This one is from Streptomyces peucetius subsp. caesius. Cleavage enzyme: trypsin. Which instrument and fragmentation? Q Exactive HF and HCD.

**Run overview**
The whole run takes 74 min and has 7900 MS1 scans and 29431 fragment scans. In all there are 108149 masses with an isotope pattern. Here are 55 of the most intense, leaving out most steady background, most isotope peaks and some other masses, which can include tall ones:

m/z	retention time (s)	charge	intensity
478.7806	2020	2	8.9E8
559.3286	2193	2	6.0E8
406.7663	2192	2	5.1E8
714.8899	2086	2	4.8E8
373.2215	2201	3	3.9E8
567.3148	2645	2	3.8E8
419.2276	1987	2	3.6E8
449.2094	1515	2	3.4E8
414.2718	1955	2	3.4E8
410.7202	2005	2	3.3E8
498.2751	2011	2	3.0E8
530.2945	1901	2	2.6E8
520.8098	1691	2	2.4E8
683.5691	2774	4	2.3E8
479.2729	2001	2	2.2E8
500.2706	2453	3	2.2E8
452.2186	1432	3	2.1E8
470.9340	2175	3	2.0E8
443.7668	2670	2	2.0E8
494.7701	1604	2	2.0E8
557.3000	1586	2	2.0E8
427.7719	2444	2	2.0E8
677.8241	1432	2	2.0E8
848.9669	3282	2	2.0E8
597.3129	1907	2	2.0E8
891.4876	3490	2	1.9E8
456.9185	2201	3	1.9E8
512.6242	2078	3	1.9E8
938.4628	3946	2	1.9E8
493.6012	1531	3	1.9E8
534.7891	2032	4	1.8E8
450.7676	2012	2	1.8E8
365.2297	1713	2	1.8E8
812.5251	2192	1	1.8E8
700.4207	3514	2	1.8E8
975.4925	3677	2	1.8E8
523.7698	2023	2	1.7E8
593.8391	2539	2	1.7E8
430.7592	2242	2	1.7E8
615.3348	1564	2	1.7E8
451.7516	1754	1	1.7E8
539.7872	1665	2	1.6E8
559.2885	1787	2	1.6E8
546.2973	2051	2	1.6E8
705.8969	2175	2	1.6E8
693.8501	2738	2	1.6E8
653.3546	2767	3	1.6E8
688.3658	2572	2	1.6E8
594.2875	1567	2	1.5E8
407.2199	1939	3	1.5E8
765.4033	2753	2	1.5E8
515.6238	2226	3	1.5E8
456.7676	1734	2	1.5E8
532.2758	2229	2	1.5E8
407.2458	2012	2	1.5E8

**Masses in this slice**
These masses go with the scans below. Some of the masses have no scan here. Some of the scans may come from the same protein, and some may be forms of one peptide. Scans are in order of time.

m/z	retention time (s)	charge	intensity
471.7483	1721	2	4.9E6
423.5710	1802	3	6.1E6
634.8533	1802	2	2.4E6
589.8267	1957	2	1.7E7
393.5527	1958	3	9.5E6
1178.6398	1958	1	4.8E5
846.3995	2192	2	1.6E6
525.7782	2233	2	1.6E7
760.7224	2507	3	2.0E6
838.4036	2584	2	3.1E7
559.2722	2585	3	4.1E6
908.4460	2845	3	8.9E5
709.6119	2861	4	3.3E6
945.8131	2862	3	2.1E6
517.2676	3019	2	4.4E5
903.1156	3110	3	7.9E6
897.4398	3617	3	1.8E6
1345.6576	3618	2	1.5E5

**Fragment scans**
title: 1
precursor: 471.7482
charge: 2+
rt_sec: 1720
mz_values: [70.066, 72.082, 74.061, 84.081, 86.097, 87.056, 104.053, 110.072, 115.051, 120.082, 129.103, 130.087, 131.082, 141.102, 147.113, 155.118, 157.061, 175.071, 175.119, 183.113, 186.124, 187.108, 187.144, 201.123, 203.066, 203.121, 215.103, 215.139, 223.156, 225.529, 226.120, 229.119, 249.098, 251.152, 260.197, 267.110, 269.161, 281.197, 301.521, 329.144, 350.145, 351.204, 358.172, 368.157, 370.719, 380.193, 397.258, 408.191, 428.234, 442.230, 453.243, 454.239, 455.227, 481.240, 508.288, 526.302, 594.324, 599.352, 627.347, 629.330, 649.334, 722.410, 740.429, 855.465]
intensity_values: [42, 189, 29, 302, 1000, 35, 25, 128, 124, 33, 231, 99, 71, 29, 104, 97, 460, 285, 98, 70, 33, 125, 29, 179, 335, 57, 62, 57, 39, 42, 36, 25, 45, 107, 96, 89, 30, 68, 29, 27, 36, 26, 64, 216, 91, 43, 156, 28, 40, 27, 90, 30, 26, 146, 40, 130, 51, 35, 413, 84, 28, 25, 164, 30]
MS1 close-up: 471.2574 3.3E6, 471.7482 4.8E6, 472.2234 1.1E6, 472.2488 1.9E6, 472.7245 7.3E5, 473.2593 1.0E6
Top candidate: SDLTEHLK [0.99]
What each peak is: 74.061 is imm T, 84.081 is imm K-NH3, 86.097 is imm L/I, 110.072 is imm H, 129.103 is y1-H2O, 130.087 is y1-NH3, 147.113 is y1, 175.071 is a2, 187.144 is int(LT-CO), 201.123 is int(DL-CO), 203.066 is b2, 215.139 is int(LT), 223.156 is int(HL-CO), 229.119 is int(DL), 249.098 is int(EH-H2O), 251.152 is int(HL), 260.197 is y2, 267.110 is int(EH), 350.145 is int(TEH-H2O), 368.157 is int(TEH), 370.719 is y6++, 380.193 is int(EHL), 397.258 is y3, 428.234 is y7++, 481.240 is int(LTEH), 508.288 is y4-H2O, 526.302 is y4, 627.347 is y5, 740.429 is y6, 855.465 is y7

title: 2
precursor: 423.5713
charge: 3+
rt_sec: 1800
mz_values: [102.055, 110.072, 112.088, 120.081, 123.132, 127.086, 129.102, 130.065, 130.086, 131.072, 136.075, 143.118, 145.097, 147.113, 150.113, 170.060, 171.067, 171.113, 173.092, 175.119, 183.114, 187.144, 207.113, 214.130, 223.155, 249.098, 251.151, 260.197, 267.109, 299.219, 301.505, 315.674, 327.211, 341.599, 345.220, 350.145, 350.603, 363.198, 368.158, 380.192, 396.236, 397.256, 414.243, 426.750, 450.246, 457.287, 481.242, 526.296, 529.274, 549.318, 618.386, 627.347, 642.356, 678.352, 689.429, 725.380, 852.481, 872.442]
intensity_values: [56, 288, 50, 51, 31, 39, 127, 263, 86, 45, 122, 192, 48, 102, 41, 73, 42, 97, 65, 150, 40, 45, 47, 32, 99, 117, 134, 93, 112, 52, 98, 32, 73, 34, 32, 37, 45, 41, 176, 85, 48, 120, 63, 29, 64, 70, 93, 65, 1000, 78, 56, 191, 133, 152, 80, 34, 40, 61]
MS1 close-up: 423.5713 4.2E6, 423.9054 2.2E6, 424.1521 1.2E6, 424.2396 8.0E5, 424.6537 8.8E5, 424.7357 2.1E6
Against scan 1, the neutral mass is about 326.21 Da heavier. The peaks in common include scan 1's y1, y2, y3, y4 and y5. Shifted by that mass: scan 1's b2 to 529.274 (b4 here).
Top candidate: (cam)-RISDLTEHLK [0.85]
What each peak is: 102.055 is imm E, 110.072 is imm H, 112.088 is imm R-NH3, 129.102 is y1-H2O, 130.086 is y1-NH3, 147.113 is y1, 214.130 is b1, 223.155 is int(HL-CO), 249.098 is int(EH-H2O), 251.151 is int(HL), 260.197 is y2, 267.109 is int(EH), 299.219 is a2, 327.211 is b2, 350.145 is int(TEH-H2O), 363.198 is b6-H2O++, 368.158 is int(TEH), 380.192 is int(EHL), 396.236 is b3-H2O, 397.256 is y3, 414.243 is b3, 481.242 is int(LTEH), 526.296 is y4, 529.274 is b4, 627.347 is y5, 642.356 is b5, 872.442 is b7

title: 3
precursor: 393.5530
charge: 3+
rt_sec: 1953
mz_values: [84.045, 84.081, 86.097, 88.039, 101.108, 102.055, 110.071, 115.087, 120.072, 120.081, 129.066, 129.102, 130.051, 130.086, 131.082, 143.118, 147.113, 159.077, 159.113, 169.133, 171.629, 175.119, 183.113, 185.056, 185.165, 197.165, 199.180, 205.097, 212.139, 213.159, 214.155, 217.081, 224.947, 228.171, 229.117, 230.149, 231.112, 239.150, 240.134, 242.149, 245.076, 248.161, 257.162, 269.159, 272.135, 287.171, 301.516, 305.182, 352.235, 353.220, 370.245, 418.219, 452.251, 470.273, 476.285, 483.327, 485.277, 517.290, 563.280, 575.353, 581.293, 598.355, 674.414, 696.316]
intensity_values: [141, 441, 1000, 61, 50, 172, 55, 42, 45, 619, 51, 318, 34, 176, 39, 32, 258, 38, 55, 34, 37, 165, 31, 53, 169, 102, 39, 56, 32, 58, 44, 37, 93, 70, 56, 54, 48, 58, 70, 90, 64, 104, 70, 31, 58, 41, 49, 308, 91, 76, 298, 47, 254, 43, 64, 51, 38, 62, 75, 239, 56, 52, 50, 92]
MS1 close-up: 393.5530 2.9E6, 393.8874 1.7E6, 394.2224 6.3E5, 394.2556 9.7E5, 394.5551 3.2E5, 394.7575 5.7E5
Top candidate: KQIIDEFGTK [0.99]
What each peak is: 84.045 is imm E-H2O, 84.081 is imm K-NH3, 86.097 is imm L/I, 88.039 is imm D, 101.108 is a1, 102.055 is imm E, 120.081 is b2-H2O++, 129.102 is y1-H2O, 130.086 is y1-NH3, 131.082 is int(GT-CO), 147.113 is y1, 159.077 is int(GT), 205.097 is int(FG), 214.155 is int(QI-CO), 217.081 is int(DE-CO), 229.117 is int(ID), 230.149 is y2-H2O, 239.150 is b2-H2O, 240.134 is b2-NH3, 242.149 is int(QI), 245.076 is int(DE), 248.161 is y2, 257.162 is b2, 287.171 is y3-H2O, 305.182 is y3, 352.235 is b3-H2O, 353.220 is b3-NH3, 370.245 is b3, 452.251 is y4, 483.327 is b4, 563.280 is y5-H2O, 581.293 is y5, 598.355 is b5, 696.316 is y6

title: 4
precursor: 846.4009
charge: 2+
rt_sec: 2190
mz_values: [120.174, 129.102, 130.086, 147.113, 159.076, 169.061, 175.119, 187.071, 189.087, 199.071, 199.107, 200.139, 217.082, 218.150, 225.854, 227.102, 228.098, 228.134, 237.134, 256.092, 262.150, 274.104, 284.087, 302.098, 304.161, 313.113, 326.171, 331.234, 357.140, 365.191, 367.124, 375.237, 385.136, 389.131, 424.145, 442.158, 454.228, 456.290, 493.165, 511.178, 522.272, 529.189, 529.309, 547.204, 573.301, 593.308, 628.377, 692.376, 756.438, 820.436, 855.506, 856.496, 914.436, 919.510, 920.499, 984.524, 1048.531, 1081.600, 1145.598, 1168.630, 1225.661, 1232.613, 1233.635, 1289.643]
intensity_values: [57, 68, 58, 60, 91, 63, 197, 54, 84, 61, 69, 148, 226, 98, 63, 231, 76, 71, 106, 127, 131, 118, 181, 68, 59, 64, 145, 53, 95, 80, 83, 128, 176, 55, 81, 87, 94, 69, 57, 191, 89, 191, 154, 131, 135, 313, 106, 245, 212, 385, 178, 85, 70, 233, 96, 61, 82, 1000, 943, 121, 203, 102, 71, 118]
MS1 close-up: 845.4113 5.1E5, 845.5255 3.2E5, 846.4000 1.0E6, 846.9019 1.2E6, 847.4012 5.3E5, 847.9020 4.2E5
Top candidate: EGDTGSPEVQVAM(ox)LSR [0.99]
What each peak is: 159.076 is a2, 169.061 is b2-H2O, 175.119 is y1, 187.071 is b2, 189.087 is int(DT-CO), 199.071 is int(DT-H2O), 199.107 is int(PE-CO), 200.139 is int(VQ-CO), 217.082 is int(DT), 227.102 is int(PE), 228.134 is int(VQ), 262.150 is y2, 274.104 is a3, 284.087 is b3-H2O, 302.098 is b3, 326.171 is int(PEV), 375.237 is y3, 385.136 is b4-H2O, 442.158 is b5-H2O, 454.228 is int(PEVQ), 522.272 is y4, 529.189 is b6-H2O, 529.309 is y5-CH4SO, 547.204 is b6, 573.301 is y10++, 593.308 is y5, 628.377 is y6-CH4SO, 692.376 is y6, 756.438 is y7-CH4SO, 820.436 is y7, 855.506 is y8-CH4SO, 919.510 is y8, 1048.531 is y9, 1081.600 is y10-CH4SO, 1145.598 is y10, 1168.630 is y11-CH4SO, 1225.661 is y12-CH4SO, 1232.613 is y11, 1289.643 is y12

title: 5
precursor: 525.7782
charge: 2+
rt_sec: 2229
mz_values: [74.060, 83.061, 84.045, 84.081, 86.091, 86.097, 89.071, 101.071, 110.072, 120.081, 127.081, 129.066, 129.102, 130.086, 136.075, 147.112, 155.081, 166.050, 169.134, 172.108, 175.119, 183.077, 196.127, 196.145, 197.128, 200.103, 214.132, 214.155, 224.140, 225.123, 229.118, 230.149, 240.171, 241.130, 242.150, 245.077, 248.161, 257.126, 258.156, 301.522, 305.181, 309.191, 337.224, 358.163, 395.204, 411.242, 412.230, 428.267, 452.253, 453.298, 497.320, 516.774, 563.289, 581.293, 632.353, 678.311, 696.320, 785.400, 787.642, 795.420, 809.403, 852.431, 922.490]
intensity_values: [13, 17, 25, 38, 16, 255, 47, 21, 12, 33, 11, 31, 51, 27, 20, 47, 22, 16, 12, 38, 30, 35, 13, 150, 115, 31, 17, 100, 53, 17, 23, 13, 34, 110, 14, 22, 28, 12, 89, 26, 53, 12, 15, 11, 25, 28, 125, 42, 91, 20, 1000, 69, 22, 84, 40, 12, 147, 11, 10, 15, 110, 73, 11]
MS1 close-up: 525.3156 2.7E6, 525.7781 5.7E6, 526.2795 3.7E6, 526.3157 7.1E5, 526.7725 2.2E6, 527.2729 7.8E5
Compared with scan 3, this peptide measures about 128.10 Da lighter. Recurring here: that scan's y1, y2, y3, y4, y5 and y6. Moved by the same mass: that scan's b3 to 242.150 (b2 here).
Top candidate: QIIDEFGTK [0.99]
What each peak is: 74.060 is imm T, 84.045 is imm E-H2O, 84.081 is imm K-NH3, 86.097 is imm L/I, 101.071 is a1, 120.081 is imm F, 129.102 is y1-H2O, 130.086 is y1-NH3, 147.112 is y1, 214.155 is a2, 224.140 is b2-H2O, 225.123 is b2-NH3, 230.149 is y2-H2O, 242.150 is b2, 248.161 is y2, 305.181 is y3, 337.224 is b3-H2O, 358.163 is int(IDE), 452.253 is y4, 516.774 is p-H2O++, 563.289 is y5-H2O, 581.293 is y5, 678.311 is y6-H2O, 696.320 is y6, 809.403 is y7, 922.490 is y8

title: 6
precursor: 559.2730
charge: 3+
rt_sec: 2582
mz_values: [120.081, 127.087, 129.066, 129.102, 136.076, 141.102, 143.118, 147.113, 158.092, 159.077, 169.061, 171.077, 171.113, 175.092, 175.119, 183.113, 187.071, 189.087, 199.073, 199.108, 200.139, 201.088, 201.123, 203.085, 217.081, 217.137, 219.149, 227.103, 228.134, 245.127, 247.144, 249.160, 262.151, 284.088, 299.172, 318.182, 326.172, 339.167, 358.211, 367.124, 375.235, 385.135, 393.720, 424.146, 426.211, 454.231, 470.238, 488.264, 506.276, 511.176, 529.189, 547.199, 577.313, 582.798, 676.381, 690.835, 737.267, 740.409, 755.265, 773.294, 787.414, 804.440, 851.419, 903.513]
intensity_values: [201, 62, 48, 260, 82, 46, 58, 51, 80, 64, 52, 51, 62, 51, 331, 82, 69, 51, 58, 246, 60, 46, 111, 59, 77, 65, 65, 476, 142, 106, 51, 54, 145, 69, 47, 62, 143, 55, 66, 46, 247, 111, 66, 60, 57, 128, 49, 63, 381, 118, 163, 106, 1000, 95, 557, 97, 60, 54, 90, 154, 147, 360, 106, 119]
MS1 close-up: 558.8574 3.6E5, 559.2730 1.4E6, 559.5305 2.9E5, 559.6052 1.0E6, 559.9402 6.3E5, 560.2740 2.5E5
Relative to scan 4, the neutral mass is about 15.99 Da lighter. Recurring here: that scan's b2, b6, y1, y2 and y3. Moved by the same mass: scan 4's y4 to 506.276, y5 to 577.313, y6 to 676.381, y7 to 804.440, y8 to 903.513.
Top candidate: EGDTGSPEVQVAMLSR [0.99]
What each peak is: 143.118 is int(VA-CO), 158.092 is y1-NH3, 159.077 is a2, 169.061 is b2-H2O, 171.113 is int(VA), 175.119 is y1, 183.113 is int(LS-H2O), 187.071 is b2, 189.087 is int(DT-CO), 199.073 is int(DT-H2O), 199.108 is int(PE-CO), 200.139 is int(VQ-CO), 201.123 is int(LS), 203.085 is int(AM), 217.081 is int(DT), 227.103 is int(PE), 228.134 is int(VQ), 245.127 is y2-NH3, 262.151 is y2, 284.088 is b3-H2O, 299.172 is int(QVA), 326.172 is int(PEV), 358.211 is y3-NH3, 375.235 is y3, 385.135 is b4-H2O, 393.720 is y7-H2O++, 454.231 is int(PEVQ), 488.264 is y4-H2O, 506.276 is y4, 529.189 is b6-H2O, 547.199 is b6, 577.313 is y5, 676.381 is y6, 773.294 is b8, 787.414 is y7-NH3, 804.440 is y7, 903.513 is y8

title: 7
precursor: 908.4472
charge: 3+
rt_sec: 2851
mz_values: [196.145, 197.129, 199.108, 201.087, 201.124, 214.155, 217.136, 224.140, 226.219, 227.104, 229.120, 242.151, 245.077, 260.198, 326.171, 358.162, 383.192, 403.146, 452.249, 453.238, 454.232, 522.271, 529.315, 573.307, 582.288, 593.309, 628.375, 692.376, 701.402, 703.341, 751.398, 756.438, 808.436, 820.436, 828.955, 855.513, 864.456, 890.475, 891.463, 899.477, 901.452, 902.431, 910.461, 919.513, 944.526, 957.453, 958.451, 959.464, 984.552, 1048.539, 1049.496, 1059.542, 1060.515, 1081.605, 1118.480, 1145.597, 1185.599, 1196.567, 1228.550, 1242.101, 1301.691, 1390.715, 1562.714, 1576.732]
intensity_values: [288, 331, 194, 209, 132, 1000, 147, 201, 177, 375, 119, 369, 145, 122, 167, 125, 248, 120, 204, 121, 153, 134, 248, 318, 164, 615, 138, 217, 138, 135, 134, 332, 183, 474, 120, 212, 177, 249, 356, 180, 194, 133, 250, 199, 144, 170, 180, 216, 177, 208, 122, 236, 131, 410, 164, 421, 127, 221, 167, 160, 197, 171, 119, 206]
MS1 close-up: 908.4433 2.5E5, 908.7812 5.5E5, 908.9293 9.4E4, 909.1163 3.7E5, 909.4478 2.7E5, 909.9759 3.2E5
Relative to scan 4, the neutral mass is about 1031.53 Da heavier. The peaks in common include that scan's y4, y5, y6, y7, y8, y9, y10 and y10++.
Top candidate: QIIDEFGTKEGDTGSPEVQVAM(ox)LSR [0.90]
What each peak is: 214.155 is a2, 224.140 is b2-H2O, 242.151 is b2, 326.171 is int(PEV), 358.162 is int(IDE), 403.146 is int(EGDT), 452.249 is b4-H2O, 453.238 is b4-NH3, 454.232 is int(PEVQ), 522.271 is y4, 573.307 is y10++, 582.288 is b5-NH3, 593.309 is y5, 628.375 is y6-CH4SO, 692.376 is y6, 756.438 is y7-CH4SO, 820.436 is y7, 901.452 is y17-H2O++, 902.431 is p-H2O+++, 910.461 is y17++, 919.513 is y8, 984.552 is y9-CH4SO, 1048.539 is y9, 1081.605 is y10-CH4SO, 1145.597 is y10, 1390.715 is y13

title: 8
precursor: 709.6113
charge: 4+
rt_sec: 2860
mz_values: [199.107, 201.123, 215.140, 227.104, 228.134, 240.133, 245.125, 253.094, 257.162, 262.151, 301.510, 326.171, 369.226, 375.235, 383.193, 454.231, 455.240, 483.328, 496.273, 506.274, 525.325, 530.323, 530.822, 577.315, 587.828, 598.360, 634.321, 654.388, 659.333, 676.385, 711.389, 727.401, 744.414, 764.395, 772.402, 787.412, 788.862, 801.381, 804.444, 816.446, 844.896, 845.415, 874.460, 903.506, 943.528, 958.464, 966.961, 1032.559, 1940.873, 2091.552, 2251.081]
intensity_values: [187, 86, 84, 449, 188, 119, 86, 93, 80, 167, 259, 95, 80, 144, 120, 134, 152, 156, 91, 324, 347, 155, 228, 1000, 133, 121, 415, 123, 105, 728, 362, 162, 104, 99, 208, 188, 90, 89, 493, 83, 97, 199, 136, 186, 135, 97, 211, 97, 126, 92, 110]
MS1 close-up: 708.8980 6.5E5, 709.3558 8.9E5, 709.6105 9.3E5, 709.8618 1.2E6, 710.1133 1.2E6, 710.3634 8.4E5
Against scan 6, this peptide measures about 1159.62 Da heavier. Recurring here: that scan's y2, y3, y4, y5, y6, y7 and y8.
Top candidate: KQIIDEFGTKEGDTGSPEVQVAMLSR [0.99]
What each peak is: 199.107 is int(PE-CO), 201.123 is int(LS), 227.104 is int(PE), 228.134 is int(VQ), 240.133 is b2-NH3, 245.125 is y2-NH3, 257.162 is b2, 262.151 is y2, 326.171 is int(PEV), 375.235 is y3, 454.231 is int(PEVQ), 483.328 is b4, 506.274 is y4, 577.315 is y5, 598.360 is b5, 676.385 is y6, 727.401 is b6, 787.412 is y7-NH3, 801.381 is b15-H2O++, 804.444 is y7, 844.896 is b16-H2O++, 845.415 is b16-NH3++, 874.460 is b7, 903.506 is y8, 958.464 is b18-NH3++, 966.961 is b18++, 1032.559 is y9

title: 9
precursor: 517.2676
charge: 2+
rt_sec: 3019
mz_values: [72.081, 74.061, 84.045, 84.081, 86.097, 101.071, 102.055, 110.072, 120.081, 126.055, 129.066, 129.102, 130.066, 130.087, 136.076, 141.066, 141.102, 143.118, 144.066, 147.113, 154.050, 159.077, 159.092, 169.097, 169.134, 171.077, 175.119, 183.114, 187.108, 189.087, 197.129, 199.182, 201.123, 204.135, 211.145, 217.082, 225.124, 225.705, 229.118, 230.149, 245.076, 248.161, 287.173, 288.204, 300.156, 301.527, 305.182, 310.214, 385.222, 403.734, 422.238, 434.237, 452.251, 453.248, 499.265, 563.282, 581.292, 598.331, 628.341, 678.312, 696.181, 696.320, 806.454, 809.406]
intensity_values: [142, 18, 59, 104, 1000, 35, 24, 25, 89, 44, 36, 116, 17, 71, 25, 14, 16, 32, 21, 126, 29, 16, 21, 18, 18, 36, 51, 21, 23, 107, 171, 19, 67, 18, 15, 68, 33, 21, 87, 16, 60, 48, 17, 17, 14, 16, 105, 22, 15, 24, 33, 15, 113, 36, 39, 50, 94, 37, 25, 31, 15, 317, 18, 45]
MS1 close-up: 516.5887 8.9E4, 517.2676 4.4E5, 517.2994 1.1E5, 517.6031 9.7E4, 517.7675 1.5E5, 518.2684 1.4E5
Relative to scan 5, the neutral mass is about 17.02 Da lighter. Shared peaks include that scan's y1, y2, y3, y4, y5, y6 and y7. Shifted by that mass: scan 5's b2 to 225.124.
Top candidate: (pyro)-QIIDEFGTK [0.90]
What each peak is: 74.061 is imm T, 84.045 is a1, 84.081 is imm K-NH3, 86.097 is imm L/I, 101.071 is imm Q, 102.055 is imm E, 120.081 is imm F, 129.102 is y1-H2O, 130.087 is y1-NH3, 141.066 is int(GT-H2O), 147.113 is y1, 159.077 is int(GT), 197.129 is a2, 201.123 is int(ID-CO), 217.082 is int(DE-CO), 225.124 is b2, 229.118 is int(ID), 230.149 is y2-H2O, 245.076 is int(DE), 248.161 is y2, 287.173 is y3-H2O, 305.182 is y3, 310.214 is a3, 434.237 is y4-H2O, 452.251 is y4, 563.282 is y5-H2O, 581.292 is y5, 678.312 is y6-H2O, 696.320 is y6, 809.406 is y7

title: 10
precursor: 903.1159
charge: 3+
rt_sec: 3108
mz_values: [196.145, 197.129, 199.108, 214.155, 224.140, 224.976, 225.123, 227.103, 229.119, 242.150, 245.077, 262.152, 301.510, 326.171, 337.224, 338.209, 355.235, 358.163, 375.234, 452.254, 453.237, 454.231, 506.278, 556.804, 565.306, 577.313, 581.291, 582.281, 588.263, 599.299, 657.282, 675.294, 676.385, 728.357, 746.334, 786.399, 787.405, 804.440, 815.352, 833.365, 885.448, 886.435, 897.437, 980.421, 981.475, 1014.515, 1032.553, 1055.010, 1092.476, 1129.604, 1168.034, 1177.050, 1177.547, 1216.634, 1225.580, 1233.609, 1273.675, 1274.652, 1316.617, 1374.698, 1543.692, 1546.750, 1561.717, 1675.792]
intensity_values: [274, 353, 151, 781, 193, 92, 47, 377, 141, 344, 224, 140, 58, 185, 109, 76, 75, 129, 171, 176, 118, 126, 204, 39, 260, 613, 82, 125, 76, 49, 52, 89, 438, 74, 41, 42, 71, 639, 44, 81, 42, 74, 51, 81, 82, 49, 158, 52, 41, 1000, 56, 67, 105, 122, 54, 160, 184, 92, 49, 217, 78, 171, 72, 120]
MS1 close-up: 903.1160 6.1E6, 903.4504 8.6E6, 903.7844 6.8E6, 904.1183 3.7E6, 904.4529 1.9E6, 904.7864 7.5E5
Against scan 7, this peptide measures about 15.99 Da lighter. The peaks in common include that scan's b2. Moved by the same mass: that scan's y4 to 506.278, y5 to 577.313, y6 to 676.385, y7 to 804.440, y10 to 1129.604.
Top candidate: QIIDEFGTKEGDTGSPEVQVAMLSR [0.99]
What each peak is: 199.108 is int(PE-CO), 214.155 is a2, 224.140 is b2-H2O, 225.123 is b2-NH3, 227.103 is int(PE), 229.119 is int(ID), 242.150 is b2, 245.077 is int(DE), 262.152 is y2, 326.171 is int(PEV), 337.224 is b3-H2O, 338.209 is b3-NH3, 355.235 is b3, 358.163 is int(IDE), 375.234 is y3, 452.254 is y8++, 453.237 is b4-NH3, 454.231 is int(PEVQ), 506.278 is y4, 565.306 is y10++, 577.313 is y5, 581.291 is b10++, 582.281 is b5-NH3, 599.299 is b5, 676.385 is y6, 728.357 is b6-H2O, 787.405 is y7-NH3, 804.440 is y7, 886.435 is b8-H2O, 897.437 is p-NH3+++, 981.475 is y19++, 1014.515 is b9-H2O, 1032.553 is b9, 1055.010 is y20++, 1129.604 is y10, 1168.034 is y22-H2O++, 1177.050 is y22++, 1177.547 is y22++ iso1, 1216.634 is y11, 1233.609 is y23++, 1273.675 is y12, 1316.617 is b12-NH3, 1374.698 is y13, 1546.750 is y15, 1561.717 is b15-NH3, 1675.792 is b16

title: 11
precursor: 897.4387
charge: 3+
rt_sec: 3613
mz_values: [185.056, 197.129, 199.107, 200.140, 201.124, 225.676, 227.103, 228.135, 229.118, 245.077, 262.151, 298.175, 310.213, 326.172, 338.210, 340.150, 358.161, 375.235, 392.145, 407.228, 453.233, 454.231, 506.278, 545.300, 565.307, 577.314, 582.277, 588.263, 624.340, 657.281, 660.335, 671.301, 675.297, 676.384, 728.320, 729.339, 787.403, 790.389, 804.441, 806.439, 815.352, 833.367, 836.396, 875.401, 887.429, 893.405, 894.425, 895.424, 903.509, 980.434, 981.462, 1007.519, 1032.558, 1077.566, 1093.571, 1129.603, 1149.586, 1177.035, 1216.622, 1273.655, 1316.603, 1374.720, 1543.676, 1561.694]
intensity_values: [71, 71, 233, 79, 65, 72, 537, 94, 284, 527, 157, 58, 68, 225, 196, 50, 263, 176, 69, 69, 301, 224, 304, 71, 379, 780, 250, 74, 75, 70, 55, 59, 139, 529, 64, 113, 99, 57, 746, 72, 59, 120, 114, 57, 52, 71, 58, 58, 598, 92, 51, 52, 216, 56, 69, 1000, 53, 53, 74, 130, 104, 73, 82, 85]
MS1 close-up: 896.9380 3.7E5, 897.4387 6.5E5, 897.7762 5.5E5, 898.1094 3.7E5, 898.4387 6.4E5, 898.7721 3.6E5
Compared with scan 10, this peptide measures about 17.03 Da lighter. Recurring here: that scan's y6, y7, y10, y10++, y11, y12, y13 and y22++. Moved by the same mass: that scan's b3 to 338.210, b5 to 582.277.
Top candidate: (pyro)-QIIDEFGTKEGDTGSPEVQVAMLSR [0.99]
What each peak is: 197.129 is a2, 199.107 is int(PE-CO), 200.140 is int(VQ-CO), 201.124 is int(LS), 227.103 is int(PE), 228.135 is int(VQ), 229.118 is int(ID), 245.077 is int(DE), 262.151 is y2, 310.213 is a3, 326.172 is int(PEV), 338.210 is b3, 340.150 is int(IDE-H2O), 358.161 is int(IDE), 375.235 is y3, 392.145 is int(DEF), 453.233 is b4, 454.231 is int(PEVQ), 506.278 is y4, 565.307 is y10++, 577.314 is y5, 582.277 is b5, 624.340 is int(PEVQVA), 676.384 is y6, 729.339 is b6, 787.403 is y7-NH3, 804.441 is y7, 887.429 is b8, 903.509 is y8, 1032.558 is y9, 1129.603 is y10, 1177.035 is y22++, 1216.622 is y11, 1273.655 is y12, 1316.603 is b12, 1374.720 is y13, 1543.676 is b15-H2O, 1561.694 is b15

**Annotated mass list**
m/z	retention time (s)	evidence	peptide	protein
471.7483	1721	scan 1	SDLTEHLK	rpsO
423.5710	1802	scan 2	(cam)-RISDLTEHLK	rpsO
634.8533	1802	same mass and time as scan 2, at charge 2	(cam)-RISDLTEHLK	rpsO
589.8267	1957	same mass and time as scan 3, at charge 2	KQIIDEFGTK	rpsO
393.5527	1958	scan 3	KQIIDEFGTK	rpsO
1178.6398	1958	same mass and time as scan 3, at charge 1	KQIIDEFGTK	rpsO
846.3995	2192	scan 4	EGDTGSPEVQVAM(ox)LSR	rpsO
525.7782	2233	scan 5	QIIDEFGTK	rpsO
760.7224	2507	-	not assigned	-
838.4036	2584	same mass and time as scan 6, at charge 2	EGDTGSPEVQVAMLSR	rpsO
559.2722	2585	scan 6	EGDTGSPEVQVAMLSR	rpsO
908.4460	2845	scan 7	QIIDEFGTKEGDTGSPEVQVAM(ox)LSR	rpsO
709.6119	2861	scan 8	KQIIDEFGTKEGDTGSPEVQVAMLSR	rpsO
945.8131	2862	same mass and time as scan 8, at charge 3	KQIIDEFGTKEGDTGSPEVQVAMLSR	rpsO
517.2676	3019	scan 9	(pyro)-QIIDEFGTK	rpsO
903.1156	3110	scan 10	QIIDEFGTKEGDTGSPEVQVAMLSR	rpsO
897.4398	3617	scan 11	(pyro)-QIIDEFGTKEGDTGSPEVQVAMLSR	rpsO
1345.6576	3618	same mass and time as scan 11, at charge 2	(pyro)-QIIDEFGTKEGDTGSPEVQVAMLSR	rpsO

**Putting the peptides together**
- Scans 1, 2, 3, 4, 5, 6, 7, 8, 9, 10 and 11: 7 peptides of Small ribosomal subunit protein uS15 (rpsO, A0ABY6ICN3). These scans cover residues 9-44 of its 95 residues.